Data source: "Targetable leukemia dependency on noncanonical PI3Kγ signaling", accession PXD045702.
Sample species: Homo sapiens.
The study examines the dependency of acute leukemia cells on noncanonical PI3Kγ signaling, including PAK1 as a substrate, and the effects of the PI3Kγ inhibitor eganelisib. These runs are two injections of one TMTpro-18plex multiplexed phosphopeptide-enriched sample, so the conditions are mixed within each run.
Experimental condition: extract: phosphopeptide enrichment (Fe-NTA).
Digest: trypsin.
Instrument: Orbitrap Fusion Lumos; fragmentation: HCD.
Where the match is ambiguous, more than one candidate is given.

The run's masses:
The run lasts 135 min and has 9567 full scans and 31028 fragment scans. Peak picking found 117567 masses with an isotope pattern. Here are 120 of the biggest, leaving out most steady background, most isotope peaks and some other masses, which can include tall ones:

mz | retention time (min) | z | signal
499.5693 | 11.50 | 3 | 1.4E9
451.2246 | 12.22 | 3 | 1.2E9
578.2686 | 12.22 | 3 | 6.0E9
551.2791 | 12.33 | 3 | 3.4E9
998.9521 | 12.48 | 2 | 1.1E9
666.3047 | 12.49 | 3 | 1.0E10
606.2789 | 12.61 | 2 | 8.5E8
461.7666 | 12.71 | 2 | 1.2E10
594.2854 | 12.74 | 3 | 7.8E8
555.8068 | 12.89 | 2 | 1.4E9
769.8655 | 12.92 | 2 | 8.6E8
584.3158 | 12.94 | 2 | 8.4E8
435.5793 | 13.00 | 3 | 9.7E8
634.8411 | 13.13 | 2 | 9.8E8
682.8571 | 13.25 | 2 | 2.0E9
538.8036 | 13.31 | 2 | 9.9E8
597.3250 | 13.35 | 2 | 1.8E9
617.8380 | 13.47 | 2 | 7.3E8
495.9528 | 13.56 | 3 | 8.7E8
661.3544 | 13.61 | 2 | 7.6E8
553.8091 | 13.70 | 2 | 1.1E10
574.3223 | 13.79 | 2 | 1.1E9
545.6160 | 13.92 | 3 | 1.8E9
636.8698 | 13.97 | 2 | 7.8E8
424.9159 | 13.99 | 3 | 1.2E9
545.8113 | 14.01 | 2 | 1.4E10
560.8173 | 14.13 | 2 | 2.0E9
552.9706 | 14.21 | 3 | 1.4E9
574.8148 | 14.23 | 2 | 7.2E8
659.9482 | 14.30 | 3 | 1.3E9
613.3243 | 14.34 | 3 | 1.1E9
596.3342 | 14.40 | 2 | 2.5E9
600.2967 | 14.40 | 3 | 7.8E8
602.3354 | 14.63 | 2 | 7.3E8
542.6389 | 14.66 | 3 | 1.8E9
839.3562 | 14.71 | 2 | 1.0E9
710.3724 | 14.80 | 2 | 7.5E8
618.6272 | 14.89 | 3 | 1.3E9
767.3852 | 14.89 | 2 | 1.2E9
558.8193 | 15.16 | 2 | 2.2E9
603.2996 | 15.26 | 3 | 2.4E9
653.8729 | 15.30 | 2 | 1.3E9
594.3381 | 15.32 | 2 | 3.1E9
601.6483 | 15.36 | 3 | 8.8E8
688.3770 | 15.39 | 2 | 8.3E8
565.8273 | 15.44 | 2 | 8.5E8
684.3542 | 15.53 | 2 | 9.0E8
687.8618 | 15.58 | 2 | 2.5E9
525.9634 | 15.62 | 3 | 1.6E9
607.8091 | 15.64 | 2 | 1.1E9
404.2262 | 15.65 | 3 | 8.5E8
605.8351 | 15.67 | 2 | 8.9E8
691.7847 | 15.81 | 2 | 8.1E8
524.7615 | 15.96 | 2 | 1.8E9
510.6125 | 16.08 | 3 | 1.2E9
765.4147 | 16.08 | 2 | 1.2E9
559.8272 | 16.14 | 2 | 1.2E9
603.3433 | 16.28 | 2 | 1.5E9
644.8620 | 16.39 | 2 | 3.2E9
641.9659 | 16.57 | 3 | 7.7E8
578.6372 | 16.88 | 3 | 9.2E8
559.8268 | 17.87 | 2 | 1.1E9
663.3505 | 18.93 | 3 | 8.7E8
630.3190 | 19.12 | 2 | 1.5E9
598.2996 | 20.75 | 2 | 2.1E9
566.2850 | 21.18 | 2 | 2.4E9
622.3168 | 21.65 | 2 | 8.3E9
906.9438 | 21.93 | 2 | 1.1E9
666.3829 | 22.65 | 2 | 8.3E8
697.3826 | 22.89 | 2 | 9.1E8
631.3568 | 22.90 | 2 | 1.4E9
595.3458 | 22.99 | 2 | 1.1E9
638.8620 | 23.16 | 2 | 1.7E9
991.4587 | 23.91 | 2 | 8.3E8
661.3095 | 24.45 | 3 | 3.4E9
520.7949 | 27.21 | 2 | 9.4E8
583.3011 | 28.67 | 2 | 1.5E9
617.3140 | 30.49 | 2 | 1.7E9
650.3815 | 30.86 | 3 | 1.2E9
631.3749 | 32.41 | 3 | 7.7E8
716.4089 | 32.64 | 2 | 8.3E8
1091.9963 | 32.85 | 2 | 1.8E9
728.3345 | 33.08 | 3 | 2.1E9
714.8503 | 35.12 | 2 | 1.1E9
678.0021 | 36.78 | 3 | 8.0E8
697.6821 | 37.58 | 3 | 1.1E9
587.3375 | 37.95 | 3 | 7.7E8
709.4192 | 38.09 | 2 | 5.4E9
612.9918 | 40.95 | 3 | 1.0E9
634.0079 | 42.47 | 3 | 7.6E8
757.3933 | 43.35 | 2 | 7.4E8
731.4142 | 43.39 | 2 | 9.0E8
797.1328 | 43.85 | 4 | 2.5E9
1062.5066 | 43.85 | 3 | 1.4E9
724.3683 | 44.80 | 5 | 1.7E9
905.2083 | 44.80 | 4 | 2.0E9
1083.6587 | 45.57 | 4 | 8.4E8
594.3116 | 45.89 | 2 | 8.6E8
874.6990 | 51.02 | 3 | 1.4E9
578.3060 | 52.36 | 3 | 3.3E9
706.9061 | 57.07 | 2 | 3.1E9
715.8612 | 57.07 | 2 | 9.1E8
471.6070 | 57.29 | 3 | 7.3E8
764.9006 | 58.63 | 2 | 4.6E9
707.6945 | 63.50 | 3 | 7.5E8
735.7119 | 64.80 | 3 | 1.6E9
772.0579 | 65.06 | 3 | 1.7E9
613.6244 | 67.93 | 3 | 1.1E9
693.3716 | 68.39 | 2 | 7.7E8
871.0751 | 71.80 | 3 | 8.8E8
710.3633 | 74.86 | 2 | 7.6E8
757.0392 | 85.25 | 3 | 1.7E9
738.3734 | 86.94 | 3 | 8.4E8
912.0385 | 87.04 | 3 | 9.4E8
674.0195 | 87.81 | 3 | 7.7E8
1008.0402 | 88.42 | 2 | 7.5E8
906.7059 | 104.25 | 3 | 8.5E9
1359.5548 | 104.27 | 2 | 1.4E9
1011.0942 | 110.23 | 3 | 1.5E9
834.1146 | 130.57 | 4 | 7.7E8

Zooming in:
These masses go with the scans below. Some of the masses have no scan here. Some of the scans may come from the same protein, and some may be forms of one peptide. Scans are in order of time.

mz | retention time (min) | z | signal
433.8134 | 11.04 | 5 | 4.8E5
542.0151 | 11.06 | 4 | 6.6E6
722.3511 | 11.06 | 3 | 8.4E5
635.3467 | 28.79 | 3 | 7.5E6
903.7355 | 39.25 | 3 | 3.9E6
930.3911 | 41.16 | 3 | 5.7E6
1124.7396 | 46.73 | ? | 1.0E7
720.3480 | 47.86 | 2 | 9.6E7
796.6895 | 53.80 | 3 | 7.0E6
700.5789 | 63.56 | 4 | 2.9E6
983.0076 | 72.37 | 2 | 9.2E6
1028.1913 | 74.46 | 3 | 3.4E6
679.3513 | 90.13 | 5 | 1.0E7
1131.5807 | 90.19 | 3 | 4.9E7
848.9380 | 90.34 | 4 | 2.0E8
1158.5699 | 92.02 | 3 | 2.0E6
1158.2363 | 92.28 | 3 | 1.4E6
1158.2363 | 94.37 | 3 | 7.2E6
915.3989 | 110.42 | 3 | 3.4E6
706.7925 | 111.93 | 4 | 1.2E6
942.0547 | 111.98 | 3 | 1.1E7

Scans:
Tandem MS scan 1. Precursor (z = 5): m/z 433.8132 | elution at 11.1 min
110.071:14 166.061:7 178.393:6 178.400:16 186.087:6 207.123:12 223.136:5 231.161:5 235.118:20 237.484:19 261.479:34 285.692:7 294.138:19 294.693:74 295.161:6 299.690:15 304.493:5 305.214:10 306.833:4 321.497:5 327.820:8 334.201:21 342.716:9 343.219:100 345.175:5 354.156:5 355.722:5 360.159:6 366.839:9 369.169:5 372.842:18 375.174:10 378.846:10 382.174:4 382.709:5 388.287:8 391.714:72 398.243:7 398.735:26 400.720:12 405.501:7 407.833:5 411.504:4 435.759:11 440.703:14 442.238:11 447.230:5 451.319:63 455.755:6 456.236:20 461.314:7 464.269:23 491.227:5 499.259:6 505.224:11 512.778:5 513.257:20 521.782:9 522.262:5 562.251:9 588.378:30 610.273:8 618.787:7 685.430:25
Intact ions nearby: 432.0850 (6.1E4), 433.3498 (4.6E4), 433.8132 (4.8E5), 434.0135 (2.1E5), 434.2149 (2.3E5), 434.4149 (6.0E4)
What each peak is: {"451.319": "y(1)+", "588.378": "y(2)+", "294.693": "y(2)++", "685.430": "y(3)+", "343.219": "y(3)++", "435.759": "y(5)++", "464.269": "y(6)++", "521.782": "y(7)++", "461.314": "b(1)+", "231.161": "b(1)++", "299.690": "b(2)++", "440.703": "b(4)++", "294.138": "b(4)+++", "505.224": "b(5)++", "562.251": "b(6)++", "398.735": "y(4)-NH3++", "455.755": "y(6)-NH3++", "512.778": "y(7)-H2O++", "334.201": "b(3)-H3PO4++", "391.714": "b(4)-H3PO4++", "456.236": "b(5)-H3PO4++", "513.257": "b(6)-H3PO4++", "186.087": "internal GQ", "207.123": "internal PH-CO", "235.118": "internal PH", "110.071": "H immonium", "305.214": "whole tag"}
Proposed peptide: (+304.21)-RHS(+79.97)DENDGGQPHK(+304.21)
Probability correct: 99%
Other possibilities: none
Source protein: Nuclear cap-binding protein subunit 1 (NCBP1, Q09161)

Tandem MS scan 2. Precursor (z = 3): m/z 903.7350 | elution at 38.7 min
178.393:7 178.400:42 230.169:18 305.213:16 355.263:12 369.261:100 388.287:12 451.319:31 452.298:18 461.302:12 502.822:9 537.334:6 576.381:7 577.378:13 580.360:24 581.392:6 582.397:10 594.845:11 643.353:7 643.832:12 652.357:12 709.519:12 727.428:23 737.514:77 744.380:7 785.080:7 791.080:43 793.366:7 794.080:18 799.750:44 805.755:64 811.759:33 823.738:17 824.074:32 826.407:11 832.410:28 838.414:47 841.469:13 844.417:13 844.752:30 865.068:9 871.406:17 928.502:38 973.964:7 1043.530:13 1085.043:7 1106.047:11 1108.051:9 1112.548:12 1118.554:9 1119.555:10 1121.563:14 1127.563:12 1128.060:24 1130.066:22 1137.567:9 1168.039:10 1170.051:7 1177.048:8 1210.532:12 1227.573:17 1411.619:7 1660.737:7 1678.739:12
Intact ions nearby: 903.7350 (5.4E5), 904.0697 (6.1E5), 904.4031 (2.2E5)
What each peak is: {"451.319": "y(1)+", "580.360": "y(2)+", "727.428": "y(3)+", "841.469": "y(4)+", "928.502": "y(5)+", "1043.530": "y(6)+", "1210.532": "y(7)+", "737.514": "b(1)+", "369.261": "b(1)++", "1112.548": "y(7)-H3PO4+", "1227.573": "y(8)-H3PO4+", "452.298": "b(3)-H3PO4++", "502.822": "b(4)-H3PO4++", "643.832": "b(6)-H3PO4++", "709.519": "a(1)+", "305.213": "whole tag"}
Proposed peptide: (+304.21)-K(+304.21)PS(+79.97)TS(+79.97)DDS(+79.97)DSNFEK(+304.21)
Probability correct: 70%
Other possibilities: (+304.21)-K(+304.21)PST(+79.97)S(+79.97)DDS(+79.97)DSNFEK(+304.21), 25%
The doubt is over which residue is modified.
Source protein: DNA topoisomerase 2-alpha (TOP2A, P11388)

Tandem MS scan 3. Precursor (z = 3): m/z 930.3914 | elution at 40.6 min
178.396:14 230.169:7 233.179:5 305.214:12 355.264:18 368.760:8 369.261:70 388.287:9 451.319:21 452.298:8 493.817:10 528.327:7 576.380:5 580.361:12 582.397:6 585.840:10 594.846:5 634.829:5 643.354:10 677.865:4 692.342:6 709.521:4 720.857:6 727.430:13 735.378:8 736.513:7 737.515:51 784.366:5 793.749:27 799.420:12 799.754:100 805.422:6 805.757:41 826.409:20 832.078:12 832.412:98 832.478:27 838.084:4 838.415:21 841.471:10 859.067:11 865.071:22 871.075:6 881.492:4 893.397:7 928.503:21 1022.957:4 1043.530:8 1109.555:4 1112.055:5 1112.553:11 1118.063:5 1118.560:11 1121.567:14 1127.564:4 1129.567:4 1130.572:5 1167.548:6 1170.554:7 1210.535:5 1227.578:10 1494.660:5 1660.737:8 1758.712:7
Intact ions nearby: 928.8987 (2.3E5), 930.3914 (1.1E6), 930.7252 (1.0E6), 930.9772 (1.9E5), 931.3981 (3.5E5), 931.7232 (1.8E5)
What each peak is: {"451.319": "y(1)+", "580.361": "y(2)+", "727.430": "y(3)+", "841.471": "y(4)+", "928.503": "y(5)+", "1043.530": "y(6)+", "1210.535": "y(7)+", "737.515": "b(1)+", "369.261": "b(1)++", "1112.553": "y(7)-H3PO4+", "1227.578": "y(8)-H3PO4+", "452.298": "b(3)-H3PO4++", "709.521": "a(1)+", "305.214": "whole tag"}
Proposed peptide: (+304.21)-K(+304.21)PS(+79.97)T(+79.97)S(+79.97)DDS(+79.97)DSNFEK(+304.21)
Probability correct: 99%
Other possibilities: none
Source protein: DNA topoisomerase 2-alpha (TOP2A, P11388)

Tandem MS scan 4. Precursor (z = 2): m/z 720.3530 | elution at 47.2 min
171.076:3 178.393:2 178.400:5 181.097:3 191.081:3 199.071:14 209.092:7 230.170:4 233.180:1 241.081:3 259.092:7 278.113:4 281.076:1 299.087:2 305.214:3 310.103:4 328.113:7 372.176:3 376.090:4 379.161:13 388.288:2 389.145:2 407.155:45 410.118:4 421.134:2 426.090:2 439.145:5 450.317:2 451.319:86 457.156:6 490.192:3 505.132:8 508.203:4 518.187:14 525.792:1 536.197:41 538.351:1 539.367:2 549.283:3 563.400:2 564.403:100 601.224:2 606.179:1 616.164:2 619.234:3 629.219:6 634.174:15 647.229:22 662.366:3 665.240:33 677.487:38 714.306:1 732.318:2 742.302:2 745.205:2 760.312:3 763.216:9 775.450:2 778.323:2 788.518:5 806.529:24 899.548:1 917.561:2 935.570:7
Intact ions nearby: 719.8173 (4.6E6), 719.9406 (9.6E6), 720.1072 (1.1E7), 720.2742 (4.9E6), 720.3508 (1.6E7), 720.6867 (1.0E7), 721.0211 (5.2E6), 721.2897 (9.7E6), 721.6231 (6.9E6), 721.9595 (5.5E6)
What each peak is: nothing assigned
Proposed peptide: unassigned

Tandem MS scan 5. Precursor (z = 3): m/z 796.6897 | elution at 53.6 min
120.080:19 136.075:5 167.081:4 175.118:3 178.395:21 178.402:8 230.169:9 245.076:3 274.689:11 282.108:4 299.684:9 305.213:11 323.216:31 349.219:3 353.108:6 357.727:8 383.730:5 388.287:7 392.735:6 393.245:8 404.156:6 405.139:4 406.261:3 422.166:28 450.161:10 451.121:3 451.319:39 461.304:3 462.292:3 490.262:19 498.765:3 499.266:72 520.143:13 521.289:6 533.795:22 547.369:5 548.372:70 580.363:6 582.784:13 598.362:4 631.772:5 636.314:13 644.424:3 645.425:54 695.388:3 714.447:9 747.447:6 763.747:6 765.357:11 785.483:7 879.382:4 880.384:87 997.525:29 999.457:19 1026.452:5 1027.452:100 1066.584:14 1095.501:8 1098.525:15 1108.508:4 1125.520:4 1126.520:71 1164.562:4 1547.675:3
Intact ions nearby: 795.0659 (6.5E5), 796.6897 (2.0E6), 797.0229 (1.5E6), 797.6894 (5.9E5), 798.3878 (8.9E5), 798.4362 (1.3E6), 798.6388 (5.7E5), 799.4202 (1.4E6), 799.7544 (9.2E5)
What each peak is: {"451.319": "y(1)+", "548.372": "y(2)+", "274.689": "y(2)++", "645.425": "y(3)+", "323.216": "y(3)++", "631.772": "y(8)++", "406.261": "b(1)+", "521.289": "b(2)+", "636.314": "b(3)+", "765.357": "b(4)+", "880.384": "b(5)+", "1027.452": "b(6)+", "1126.520": "b(7)+", "714.447": "y(4)-H3PO4+", "357.727": "y(4)-H3PO4++", "785.483": "y(5)-H3PO4+", "393.245": "y(5)-H3PO4++", "1164.562": "y(8)-H3PO4+", "582.784": "y(8)-H3PO4++", "1108.508": "b(7)-H2O+", "999.457": "a(6)+", "1098.525": "a(7)+", "245.076": "internal DE", "451.121": "internal PS(+79.97)DA", "120.080": "F immonium", "305.213": "whole tag"}
Proposed peptide: (+304.21)-TDDEDFVPS(+79.97)DAS(+79.97)PPK(+304.21)
Probability correct: 99%
Other possibilities: none
Source protein: DNA topoisomerase 2-alpha (TOP2A, P11388)

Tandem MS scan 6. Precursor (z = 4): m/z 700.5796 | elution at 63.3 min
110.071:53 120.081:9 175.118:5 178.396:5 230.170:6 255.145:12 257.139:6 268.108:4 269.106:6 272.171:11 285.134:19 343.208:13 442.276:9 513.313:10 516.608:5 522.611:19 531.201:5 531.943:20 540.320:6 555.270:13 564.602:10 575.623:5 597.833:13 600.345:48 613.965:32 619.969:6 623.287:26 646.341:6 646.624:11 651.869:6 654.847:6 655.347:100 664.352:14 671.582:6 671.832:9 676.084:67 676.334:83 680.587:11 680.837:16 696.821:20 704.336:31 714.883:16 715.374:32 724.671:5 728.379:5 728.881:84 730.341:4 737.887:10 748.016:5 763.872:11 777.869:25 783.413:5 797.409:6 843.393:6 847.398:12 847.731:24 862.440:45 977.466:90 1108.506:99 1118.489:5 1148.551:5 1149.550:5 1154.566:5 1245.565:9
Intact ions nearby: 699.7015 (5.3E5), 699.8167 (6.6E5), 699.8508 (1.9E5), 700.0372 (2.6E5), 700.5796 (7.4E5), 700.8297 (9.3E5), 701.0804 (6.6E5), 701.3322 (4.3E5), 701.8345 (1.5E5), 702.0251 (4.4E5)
What each peak is: {"175.118": "y(1)+", "272.171": "y(2)+", "343.208": "y(3)+", "442.276": "y(4)+", "513.313": "y(5)+", "600.345": "y(6)+", "715.374": "y(7)+", "862.440": "y(8)+", "977.466": "y(9)+", "1108.506": "y(10)+", "1245.565": "y(11)+", "623.287": "y(11)++", "696.821": "y(12)++", "704.336": "b(7)++", "777.869": "b(8)++", "564.602": "b(9)+++", "646.624": "b(11)+++", "255.145": "y(2)-NH3+", "540.320": "b(5)-H3PO4++", "597.833": "b(6)-H3PO4++", "655.347": "b(7)-H3PO4++", "728.881": "b(8)-H3PO4++", "797.409": "b(9)-H3PO4++", "676.084": "precursor-H3PO4++++", "257.139": "internal FH-CO", "269.106": "internal HM", "285.134": "internal FH", "531.201": "internal DFHM", "110.071": "H immonium", "120.081": "F immonium", "676.334": "precursor-H3PO4++++ isotope"}
Proposed peptide: (+304.21)-S(+79.97)K(+304.21)GESDDFHMDFDSAVAPR
Probability correct: 70%
Other possibilities: (+304.21)-SK(+304.21)GES(+79.97)DDFHMDFDSAVAPR, 25%
The doubt is over which residue is modified.
Source protein: DNA topoisomerase 2-alpha (TOP2A, P11388)

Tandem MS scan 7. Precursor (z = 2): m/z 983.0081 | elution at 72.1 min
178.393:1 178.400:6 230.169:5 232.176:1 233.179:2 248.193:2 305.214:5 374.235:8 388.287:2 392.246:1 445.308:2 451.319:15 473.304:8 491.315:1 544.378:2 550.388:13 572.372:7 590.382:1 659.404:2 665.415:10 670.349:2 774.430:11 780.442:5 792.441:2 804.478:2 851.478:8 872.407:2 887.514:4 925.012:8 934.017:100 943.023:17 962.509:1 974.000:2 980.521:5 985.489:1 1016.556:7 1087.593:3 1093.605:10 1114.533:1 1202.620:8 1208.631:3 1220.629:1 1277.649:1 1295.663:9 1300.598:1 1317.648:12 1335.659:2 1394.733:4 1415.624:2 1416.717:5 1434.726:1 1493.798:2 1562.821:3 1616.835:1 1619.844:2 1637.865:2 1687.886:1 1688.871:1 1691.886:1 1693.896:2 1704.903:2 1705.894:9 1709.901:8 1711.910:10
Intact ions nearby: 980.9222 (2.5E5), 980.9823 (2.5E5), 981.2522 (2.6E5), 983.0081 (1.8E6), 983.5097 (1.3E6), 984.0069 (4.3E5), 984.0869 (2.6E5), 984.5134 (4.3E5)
What each peak is: {"451.319": "y(1)+", "550.388": "y(2)+", "665.415": "y(3)+", "780.442": "y(4)+", "851.478": "y(5)+", "980.521": "y(6)+", "1093.605": "y(7)+", "1208.631": "y(8)+", "1295.663": "y(9)+", "1394.733": "y(10)+", "1493.798": "y(11)+", "670.349": "b(3)+", "872.407": "b(5)+", "985.489": "b(6)+", "1114.533": "b(7)+", "1300.598": "b(9)+", "1415.624": "b(10)+", "962.509": "y(6)-H2O+", "1277.649": "y(9)-H2O+", "473.304": "b(2)-H3PO4+", "572.372": "b(3)-H3PO4+", "659.404": "b(4)-H3PO4+", "774.430": "b(5)-H3PO4+", "887.514": "b(6)-H3PO4+", "1016.556": "b(7)-H3PO4+", "1087.593": "b(8)-H3PO4+", "1202.620": "b(9)-H3PO4+", "1317.648": "b(10)-H3PO4+", "1416.717": "b(11)-H3PO4+", "934.017": "precursor-H3PO4++", "974.000": "precursor-H2O++", "305.214": "whole tag"}
Proposed peptide: (+304.21)-S(+79.97)VVSDLEADDVK(+304.21)
Probability correct: 99%
Other possibilities: none
Source protein: DNA topoisomerase 2-alpha (TOP2A, P11388)

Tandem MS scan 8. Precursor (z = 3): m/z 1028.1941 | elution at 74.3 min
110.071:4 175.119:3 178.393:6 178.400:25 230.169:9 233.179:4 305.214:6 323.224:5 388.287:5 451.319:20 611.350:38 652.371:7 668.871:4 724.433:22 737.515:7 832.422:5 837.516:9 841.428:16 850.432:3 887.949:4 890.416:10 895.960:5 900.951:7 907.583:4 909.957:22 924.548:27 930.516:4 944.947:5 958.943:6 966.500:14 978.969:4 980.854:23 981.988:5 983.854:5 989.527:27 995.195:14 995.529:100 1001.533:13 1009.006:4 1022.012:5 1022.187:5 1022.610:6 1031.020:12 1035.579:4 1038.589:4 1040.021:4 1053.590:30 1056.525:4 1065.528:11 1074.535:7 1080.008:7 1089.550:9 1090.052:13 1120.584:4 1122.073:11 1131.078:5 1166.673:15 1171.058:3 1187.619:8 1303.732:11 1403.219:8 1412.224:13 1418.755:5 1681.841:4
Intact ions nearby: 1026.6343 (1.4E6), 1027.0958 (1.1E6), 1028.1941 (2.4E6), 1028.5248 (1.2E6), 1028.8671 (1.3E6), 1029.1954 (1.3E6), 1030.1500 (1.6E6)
What each peak is: {"451.319": "y(1)+", "611.350": "y(2)+", "724.433": "y(3)+", "837.516": "y(4)+", "924.548": "y(5)+", "1053.590": "y(6)+", "1166.673": "y(7)+", "1303.732": "y(8)+", "652.371": "y(8)++", "1418.755": "y(9)+", "981.988": "y(14)++", "737.515": "b(1)+", "1120.584": "b(4)+", "890.416": "b(10)++", "958.943": "b(11)++", "1080.008": "b(13)++", "1035.579": "y(6)-H2O+", "907.583": "b(3)-H3PO4+", "1022.610": "b(4)-H3PO4+", "668.871": "b(7)-H3PO4++", "1681.841": "b(10)-H3PO4+", "841.428": "b(10)-H3PO4++", "909.957": "b(11)-H3PO4++", "966.500": "b(12)-H3PO4++", "1031.020": "b(13)-H3PO4++", "1074.535": "b(14)-H3PO4++", "1131.078": "b(15)-H3PO4++", "1171.058": "b(15)-H2O++", "1187.619": "b(16)-H3PO4++", "995.529": "precursor-H3PO4+++", "1022.187": "precursor-H2O+++", "110.071": "H immonium", "305.214": "whole tag"}
Proposed peptide: (+304.21)-K(+304.21)TS(+79.97)DANETEDHLESLIC(+57.02)K(+304.21)
Probability correct: 65%
Other possibilities: (+304.21)-K(+304.21)T(+79.97)SDANETEDHLESLIC(+57.02)K(+304.21), 35%
The doubt is over which residue is modified.
Source protein: Nuclear cap-binding protein subunit 1 (NCBP1, Q09161)

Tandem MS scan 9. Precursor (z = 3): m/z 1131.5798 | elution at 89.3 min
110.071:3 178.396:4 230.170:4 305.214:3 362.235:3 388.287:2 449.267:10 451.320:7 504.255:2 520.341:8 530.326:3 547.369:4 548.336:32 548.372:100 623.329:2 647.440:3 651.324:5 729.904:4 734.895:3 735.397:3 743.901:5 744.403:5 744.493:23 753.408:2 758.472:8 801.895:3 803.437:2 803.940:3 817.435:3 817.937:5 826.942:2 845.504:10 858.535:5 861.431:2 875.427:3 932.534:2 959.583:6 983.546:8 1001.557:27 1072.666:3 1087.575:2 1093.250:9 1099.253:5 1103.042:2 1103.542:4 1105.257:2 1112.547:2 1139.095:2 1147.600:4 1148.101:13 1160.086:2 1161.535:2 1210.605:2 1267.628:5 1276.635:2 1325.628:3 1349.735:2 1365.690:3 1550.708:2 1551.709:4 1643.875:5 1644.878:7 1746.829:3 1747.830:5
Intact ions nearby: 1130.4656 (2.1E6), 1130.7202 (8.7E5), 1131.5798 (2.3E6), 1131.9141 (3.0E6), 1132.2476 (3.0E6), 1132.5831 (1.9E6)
What each peak is: {"451.320": "y(1)+", "548.372": "y(2)+", "647.440": "y(3)+", "744.493": "y(4)+", "858.535": "y(5)+", "959.583": "y(6)+", "1072.666": "y(7)+", "1643.875": "y(12)+", "1147.600": "y(18)++", "362.235": "b(1)+", "449.267": "b(2)+", "548.336": "b(3)+", "758.472": "b(5)+", "845.504": "b(6)+", "932.534": "b(7)+", "801.895": "b(13)++", "875.427": "b(14)++", "1139.095": "y(18)-NH3++", "530.326": "b(3)-H2O+", "1001.557": "b(8)-H3PO4+", "520.341": "a(3)+", "504.255": "internal PPATH", "651.324": "internal PPATHF", "110.071": "H immonium", "305.214": "whole tag", "1644.878": "y(12)+ isotope"}
Proposed peptide: (+304.21)-GSVPLSSS(+79.97)PPATHFPDETEITNPVPK(+304.21)
Probability correct: 98%
Other possibilities: none
Source protein: DNA topoisomerase 2-alpha (TOP2A, P11388)

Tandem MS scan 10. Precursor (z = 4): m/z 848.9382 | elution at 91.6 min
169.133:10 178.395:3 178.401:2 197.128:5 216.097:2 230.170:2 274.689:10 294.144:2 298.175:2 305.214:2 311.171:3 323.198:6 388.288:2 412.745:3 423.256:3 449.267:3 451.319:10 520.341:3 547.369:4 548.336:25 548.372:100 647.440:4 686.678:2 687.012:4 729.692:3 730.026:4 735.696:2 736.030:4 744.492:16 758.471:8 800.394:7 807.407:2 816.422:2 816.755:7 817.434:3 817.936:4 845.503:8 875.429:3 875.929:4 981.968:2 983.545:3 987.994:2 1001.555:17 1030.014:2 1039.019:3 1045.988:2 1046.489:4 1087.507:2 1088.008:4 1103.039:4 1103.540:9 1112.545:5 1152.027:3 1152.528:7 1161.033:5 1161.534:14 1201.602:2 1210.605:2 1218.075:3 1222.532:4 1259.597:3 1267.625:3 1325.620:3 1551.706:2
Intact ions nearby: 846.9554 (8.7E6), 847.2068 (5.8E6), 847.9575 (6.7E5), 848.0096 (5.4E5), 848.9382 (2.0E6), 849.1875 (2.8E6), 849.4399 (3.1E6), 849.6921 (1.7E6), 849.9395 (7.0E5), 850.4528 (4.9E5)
Same neutral mass as scan 9, in a different charge state, but 2 min later. Shared peaks include that scan's b(3)+, b(5)+, b(6)+, b(14)++, y(1)+, y(2)+, y(3)+ and y(4)+.
What each peak is: {"451.319": "y(1)+", "548.372": "y(2)+", "274.689": "y(2)++", "647.440": "y(3)+", "744.492": "y(4)+", "449.267": "b(2)+", "548.336": "b(3)+", "758.471": "b(5)+", "845.503": "b(6)+", "875.429": "b(14)++", "1045.988": "b(17)++", "1161.033": "b(19)++", "1001.555": "b(8)-H3PO4+", "1087.507": "b(18)-H2O++", "1152.027": "b(19)-H2O++", "520.341": "a(3)+", "169.133": "internal VP-CO", "197.128": "internal VP", "216.097": "internal TN", "298.175": "internal PLS", "311.171": "internal NPV", "305.214": "whole tag", "875.929": "b(14)++ isotope", "1046.489": "b(17)++ isotope", "1088.008": "b(18)-H2O++ isotope", "1152.528": "b(19)-H2O++ isotope"}
Proposed peptide: (+304.21)-GSVPLSSS(+79.97)PPATHFPDETEITNPVPK(+304.21)
Probability correct: 70%
Other possibilities: (+304.21)-GSVPLSS(+79.97)SPPATHFPDETEITNPVPK(+304.21), 15%; other, 15%
The doubt is over which residue is modified.
Source protein: DNA topoisomerase 2-alpha (TOP2A, P11388)

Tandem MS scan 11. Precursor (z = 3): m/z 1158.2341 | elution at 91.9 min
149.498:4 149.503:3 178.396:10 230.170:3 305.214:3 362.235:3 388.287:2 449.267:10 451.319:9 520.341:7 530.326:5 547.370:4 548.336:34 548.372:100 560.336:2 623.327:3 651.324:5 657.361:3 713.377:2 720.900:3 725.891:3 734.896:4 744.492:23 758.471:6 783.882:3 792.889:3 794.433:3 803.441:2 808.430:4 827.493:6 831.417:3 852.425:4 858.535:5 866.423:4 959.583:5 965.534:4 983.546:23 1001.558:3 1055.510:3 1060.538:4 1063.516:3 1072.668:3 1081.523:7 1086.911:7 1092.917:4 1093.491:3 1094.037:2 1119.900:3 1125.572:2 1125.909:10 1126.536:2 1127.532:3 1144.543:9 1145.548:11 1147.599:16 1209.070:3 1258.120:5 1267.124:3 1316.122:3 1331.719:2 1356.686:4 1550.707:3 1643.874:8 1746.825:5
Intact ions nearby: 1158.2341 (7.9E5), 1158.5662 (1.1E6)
Against scan 9, the neutral mass is about 79.96 Da heavier. Shared peaks include scan 9's y(1)+, y(2)+, y(4)+, y(5)+, y(6)+, y(7)+, y(12)+ and y(18)++.
What each peak is: {"451.319": "y(1)+", "548.372": "y(2)+", "744.492": "y(4)+", "858.535": "y(5)+", "959.583": "y(6)+", "1072.668": "y(7)+", "1643.874": "y(12)+", "1147.599": "y(18)++", "362.235": "b(1)+", "449.267": "b(2)+", "548.336": "b(3)+", "758.471": "b(5)+", "530.326": "b(3)-H2O+", "827.493": "b(6)-H3PO4+", "1081.523": "b(8)-H3PO4+", "792.889": "b(13)-H3PO4++", "866.423": "b(14)-H3PO4++", "1316.122": "b(22)-H3PO4++", "520.341": "a(3)+", "1125.572": "precursor-H3PO4+++", "651.324": "internal PPATHF", "305.214": "whole tag"}
Proposed peptide: (+304.21)-GSVPLS(+79.97)SS(+79.97)PPATHFPDETEITNPVPK(+304.21)
Probability correct: 60%
Other possibilities: (+304.21)-GSVPLSS(+79.97)S(+79.97)PPATHFPDETEITNPVPK(+304.21), 20%; (+304.21)-GSVPLS(+79.97)S(+79.97)SPPATHFPDETEITNPVPK(+304.21), 10%
The doubt is over which residue is modified.
Source protein: DNA topoisomerase 2-alpha (TOP2A, P11388)

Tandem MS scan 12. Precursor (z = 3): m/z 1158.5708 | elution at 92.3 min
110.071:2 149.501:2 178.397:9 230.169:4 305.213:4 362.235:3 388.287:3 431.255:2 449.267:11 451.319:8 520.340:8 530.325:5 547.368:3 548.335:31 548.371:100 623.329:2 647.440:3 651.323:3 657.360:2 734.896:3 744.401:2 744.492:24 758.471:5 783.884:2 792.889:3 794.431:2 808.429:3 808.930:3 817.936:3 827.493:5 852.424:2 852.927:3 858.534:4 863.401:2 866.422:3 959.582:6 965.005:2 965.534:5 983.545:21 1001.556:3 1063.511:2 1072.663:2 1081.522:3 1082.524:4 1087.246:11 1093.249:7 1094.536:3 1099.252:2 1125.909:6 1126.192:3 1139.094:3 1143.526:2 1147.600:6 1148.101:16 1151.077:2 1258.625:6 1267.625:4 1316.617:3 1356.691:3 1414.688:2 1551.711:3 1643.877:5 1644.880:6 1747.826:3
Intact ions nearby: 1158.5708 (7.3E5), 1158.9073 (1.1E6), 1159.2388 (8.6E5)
What each peak is: {"451.319": "y(1)+", "548.371": "y(2)+", "647.440": "y(3)+", "744.492": "y(4)+", "858.534": "y(5)+", "959.582": "y(6)+", "1072.663": "y(7)+", "1643.877": "y(12)+", "1147.600": "y(18)++", "362.235": "b(1)+", "449.267": "b(2)+", "548.335": "b(3)+", "758.471": "b(5)+", "1139.094": "y(18)-NH3++", "431.255": "b(2)-H2O+", "530.325": "b(3)-H2O+", "827.493": "b(6)-H3PO4+", "1081.522": "b(8)-H3PO4+", "792.889": "b(13)-H3PO4++", "866.422": "b(14)-H3PO4++", "520.340": "a(3)+", "651.323": "internal PPATHF", "110.071": "H immonium", "305.213": "whole tag", "1082.524": "b(8)-H3PO4+ isotope", "1148.101": "y(18)++ isotope", "1644.880": "y(12)+ isotope"}
Proposed peptide: (+304.21)-GSVPLS(+79.97)SS(+79.97)PPATHFPDETEITNPVPK(+304.21) picked at isotope +1
Probability correct: 55%
Other possibilities: (+304.21)-GSVPLSS(+79.97)S(+79.97)PPATHFPDETEITNPVPK(+304.21) picked at isotope +1, 20%; (+304.21)-GSVPLS(+79.97)S(+79.97)SPPATHFPDETEITNPVPK(+304.21) picked at isotope +1, 10%; (+304.21)-GSVPLS(+79.97)SSPPAT(+79.97)HFPDETEITNPVPK(+304.21) picked at isotope +1, 5%
The doubt is over which residue is modified.
Source protein: DNA topoisomerase 2-alpha (TOP2A, P11388)

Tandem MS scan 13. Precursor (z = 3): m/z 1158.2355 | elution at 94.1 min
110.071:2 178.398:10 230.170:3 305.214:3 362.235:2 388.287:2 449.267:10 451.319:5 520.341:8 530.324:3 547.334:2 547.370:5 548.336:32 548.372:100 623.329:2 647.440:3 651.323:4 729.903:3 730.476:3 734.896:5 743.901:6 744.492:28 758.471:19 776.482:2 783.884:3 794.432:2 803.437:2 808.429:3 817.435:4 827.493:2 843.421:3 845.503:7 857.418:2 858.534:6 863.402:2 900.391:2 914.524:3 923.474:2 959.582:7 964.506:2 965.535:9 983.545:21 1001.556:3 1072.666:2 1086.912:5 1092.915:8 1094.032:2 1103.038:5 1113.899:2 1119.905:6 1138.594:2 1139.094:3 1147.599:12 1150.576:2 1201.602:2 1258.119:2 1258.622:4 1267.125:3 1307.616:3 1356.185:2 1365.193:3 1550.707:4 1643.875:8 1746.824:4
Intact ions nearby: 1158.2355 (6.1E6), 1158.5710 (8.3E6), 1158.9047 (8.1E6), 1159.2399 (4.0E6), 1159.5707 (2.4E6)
Against scan 9, the neutral mass is about 79.97 Da heavier. Recurring here: scan 9's y(1)+, y(2)+, y(3)+, y(4)+, y(5)+, y(6)+, y(7)+ and y(12)+.
What each peak is: {"451.319": "y(1)+", "548.372": "y(2)+", "647.440": "y(3)+", "744.492": "y(4)+", "858.534": "y(5)+", "959.582": "y(6)+", "1072.666": "y(7)+", "1643.875": "y(12)+", "964.506": "y(14)++", "362.235": "b(1)+", "449.267": "b(2)+", "548.336": "b(3)+", "758.471": "b(5)+", "845.503": "b(6)+", "1138.594": "y(18)-H3PO4++", "530.324": "b(3)-H2O+", "827.493": "b(6)-H2O+", "914.524": "b(7)-H2O+", "1001.556": "b(8)-H3PO4+", "520.341": "a(3)+", "730.476": "a(5)+", "110.071": "H immonium", "305.214": "whole tag", "1139.094": "y(18)-H3PO4++ isotope"}
Proposed peptide: (+304.21)-GSVPLSSS(+79.97)PPAT(+79.97)HFPDETEITNPVPK(+304.21)
Probability correct: 65%
Other possibilities: (+304.21)-GSVPLSS(+79.97)S(+79.97)PPATHFPDETEITNPVPK(+304.21), 20%; (+304.21)-GSVPLSS(+79.97)SPPAT(+79.97)HFPDETEITNPVPK(+304.21), 15%
The doubt is over which residue is modified.
Source protein: DNA topoisomerase 2-alpha (TOP2A, P11388)

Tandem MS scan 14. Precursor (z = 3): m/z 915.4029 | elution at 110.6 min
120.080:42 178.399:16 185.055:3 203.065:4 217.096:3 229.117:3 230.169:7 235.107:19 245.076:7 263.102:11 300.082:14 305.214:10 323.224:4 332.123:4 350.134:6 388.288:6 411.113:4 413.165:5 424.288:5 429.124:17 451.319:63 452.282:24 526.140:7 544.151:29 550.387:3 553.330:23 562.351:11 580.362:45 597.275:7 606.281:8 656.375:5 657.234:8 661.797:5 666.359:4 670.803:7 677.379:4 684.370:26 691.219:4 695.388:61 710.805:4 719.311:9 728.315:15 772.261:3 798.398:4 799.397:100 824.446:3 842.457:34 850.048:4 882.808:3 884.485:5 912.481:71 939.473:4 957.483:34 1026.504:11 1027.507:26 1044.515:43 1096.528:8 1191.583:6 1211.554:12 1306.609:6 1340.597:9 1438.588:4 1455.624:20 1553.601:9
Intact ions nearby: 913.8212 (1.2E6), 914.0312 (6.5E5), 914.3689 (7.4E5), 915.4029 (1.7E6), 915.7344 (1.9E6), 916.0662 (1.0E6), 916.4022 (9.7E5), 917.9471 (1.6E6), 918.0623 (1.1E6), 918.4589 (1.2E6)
What each peak is: {"451.319": "y(1)+", "580.362": "y(2)+", "695.388": "y(3)+", "842.457": "y(4)+", "957.483": "y(5)+", "1044.515": "y(6)+", "1191.583": "y(7)+", "1306.609": "y(8)+", "452.282": "b(1)+", "553.330": "b(2)+", "684.370": "b(3)+", "799.397": "b(4)+", "912.481": "b(5)+", "1027.507": "b(6)+", "1553.601": "b(10)+", "562.351": "y(2)-H2O+", "677.379": "y(3)-H2O+", "824.446": "y(4)-H2O+", "939.473": "y(5)-H2O+", "1026.504": "y(6)-H2O+", "666.359": "b(3)-H2O+", "1096.528": "b(7)-H3PO4+", "1211.554": "b(8)-H3PO4+", "1340.597": "b(9)-H3PO4+", "1455.624": "b(10)-H3PO4+", "424.288": "a(1)+", "656.375": "a(3)+", "884.485": "a(5)+", "185.055": "internal SD-H2O", "203.065": "internal SD", "217.096": "internal FS-H2O", "229.117": "internal DL", "235.107": "internal FS", "245.076": "internal DE", "263.102": "internal DF", "332.123": "internal DFS-H2O", "350.134": "internal DFS", "120.080": "F immonium", "305.214": "whole tag"}
Proposed peptide: (+304.21)-FTMDLDS(+79.97)DEDFSDFDEK(+304.21)
Probability correct: 99%
Other possibilities: none
Source protein: DNA topoisomerase 2-alpha (TOP2A, P11388)

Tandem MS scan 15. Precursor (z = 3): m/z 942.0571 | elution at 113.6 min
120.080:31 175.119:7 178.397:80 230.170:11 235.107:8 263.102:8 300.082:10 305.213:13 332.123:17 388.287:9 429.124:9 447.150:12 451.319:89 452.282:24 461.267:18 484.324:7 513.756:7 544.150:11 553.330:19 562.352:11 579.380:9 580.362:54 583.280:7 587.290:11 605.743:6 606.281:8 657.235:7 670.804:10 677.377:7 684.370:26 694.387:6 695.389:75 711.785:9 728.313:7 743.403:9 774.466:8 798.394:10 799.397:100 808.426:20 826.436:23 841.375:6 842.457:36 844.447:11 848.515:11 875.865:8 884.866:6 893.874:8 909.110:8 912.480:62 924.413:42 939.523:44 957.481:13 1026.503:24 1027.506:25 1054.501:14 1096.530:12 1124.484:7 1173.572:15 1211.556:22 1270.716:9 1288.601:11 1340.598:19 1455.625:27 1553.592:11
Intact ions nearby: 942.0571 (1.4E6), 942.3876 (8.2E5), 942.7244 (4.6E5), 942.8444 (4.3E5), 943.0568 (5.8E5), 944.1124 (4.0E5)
Compared with scan 14, the neutral mass is about 79.96 Da heavier. Shared peaks include that scan's b(5)+, b(6)+, b(10)+, y(1)+, y(2)+, y(3)+, y(4)+ and y(5)+. Shifted by that mass: scan 14's y(6)+ to 1124.484.
What each peak is: {"451.319": "y(1)+", "580.362": "y(2)+", "695.389": "y(3)+", "842.457": "y(4)+", "957.481": "y(5)+", "1124.484": "y(6)+", "452.282": "b(1)+", "553.330": "b(2)+", "684.370": "b(3)+", "799.397": "b(4)+", "912.480": "b(5)+", "1027.506": "b(6)+", "1553.592": "b(10)+", "562.352": "y(2)-H2O+", "677.377": "y(3)-H2O+", "1026.503": "y(6)-H3PO4+", "513.756": "y(6)-H3PO4++", "1173.572": "y(7)-H3PO4+", "587.290": "y(7)-H3PO4++", "1288.601": "y(8)-H3PO4+", "1096.530": "b(7)-H3PO4+", "1211.556": "b(8)-H3PO4+", "1340.598": "b(9)-H3PO4+", "1455.625": "b(10)-H3PO4+", "235.107": "internal DF-CO", "263.102": "internal DF", "120.080": "F immonium", "305.213": "whole tag"}
Proposed peptide: (+304.21)-FTMDLDS(+79.97)DEDFS(+79.97)DFDEK(+304.21)
Probability correct: 99%
Other possibilities: none
Source protein: DNA topoisomerase 2-alpha (TOP2A, P11388)

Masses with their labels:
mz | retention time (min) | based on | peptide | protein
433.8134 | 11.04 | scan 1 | (+304.21)-RHS(+79.97)DENDGGQPHK(+304.21) | NCBP1
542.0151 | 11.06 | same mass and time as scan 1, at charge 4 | (+304.21)-RHS(+79.97)DENDGGQPHK(+304.21) | NCBP1
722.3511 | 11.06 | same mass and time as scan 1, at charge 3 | (+304.21)-RHS(+79.97)DENDGGQPHK(+304.21) | NCBP1
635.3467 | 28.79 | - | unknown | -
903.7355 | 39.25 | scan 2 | (+304.21)-K(+304.21)PS(+79.97)TS(+79.97)DDS(+79.97)DSNFEK(+304.21) (site uncertain) | TOP2A
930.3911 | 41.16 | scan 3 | (+304.21)-K(+304.21)PS(+79.97)T(+79.97)S(+79.97)DDS(+79.97)DSNFEK(+304.21) | TOP2A
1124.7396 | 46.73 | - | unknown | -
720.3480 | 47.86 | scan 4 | unknown | -
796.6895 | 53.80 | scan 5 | (+304.21)-TDDEDFVPS(+79.97)DAS(+79.97)PPK(+304.21) | TOP2A
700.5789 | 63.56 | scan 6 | (+304.21)-S(+79.97)K(+304.21)GESDDFHMDFDSAVAPR (site uncertain) | TOP2A
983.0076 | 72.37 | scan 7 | (+304.21)-S(+79.97)VVSDLEADDVK(+304.21) | TOP2A
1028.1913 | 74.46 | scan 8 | (+304.21)-K(+304.21)TS(+79.97)DANETEDHLESLIC(+57.02)K(+304.21) (site uncertain) | NCBP1
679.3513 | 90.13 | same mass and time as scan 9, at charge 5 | (+304.21)-GSVPLSSS(+79.97)PPATHFPDETEITNPVPK(+304.21) | TOP2A
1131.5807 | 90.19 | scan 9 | (+304.21)-GSVPLSSS(+79.97)PPATHFPDETEITNPVPK(+304.21) | TOP2A
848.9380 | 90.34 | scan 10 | (+304.21)-GSVPLSSS(+79.97)PPATHFPDETEITNPVPK(+304.21) (site uncertain) | TOP2A
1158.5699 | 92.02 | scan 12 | (+304.21)-GSVPLS(+79.97)SS(+79.97)PPATHFPDETEITNPVPK(+304.21) picked at isotope +1 (site uncertain) | TOP2A
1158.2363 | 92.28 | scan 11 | (+304.21)-GSVPLS(+79.97)SS(+79.97)PPATHFPDETEITNPVPK(+304.21) (site uncertain) | TOP2A
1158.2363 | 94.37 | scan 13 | (+304.21)-GSVPLSSS(+79.97)PPAT(+79.97)HFPDETEITNPVPK(+304.21) (site uncertain) | TOP2A
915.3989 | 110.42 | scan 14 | (+304.21)-FTMDLDS(+79.97)DEDFSDFDEK(+304.21) | TOP2A
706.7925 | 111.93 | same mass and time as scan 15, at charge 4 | (+304.21)-FTMDLDS(+79.97)DEDFS(+79.97)DFDEK(+304.21) | TOP2A
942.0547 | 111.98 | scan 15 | (+304.21)-FTMDLDS(+79.97)DEDFS(+79.97)DFDEK(+304.21) | TOP2A

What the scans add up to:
- Scans 1 and 8: 2 peptides of Nuclear cap-binding protein subunit 1 (NCBP1, Q09161). These scans cover residues 5-17 and 20-37 of its 790 residues.
- Scans 2, 3, 5, 6, 7, 9, 10, 11, 12, 13, 14 and 15: 6 peptides of DNA topoisomerase 2-alpha (TOP2A, P11388). These scans cover residues 1326-1357, 1374-1411, 1467-1480 and 1491-1509 of its 1531 residues.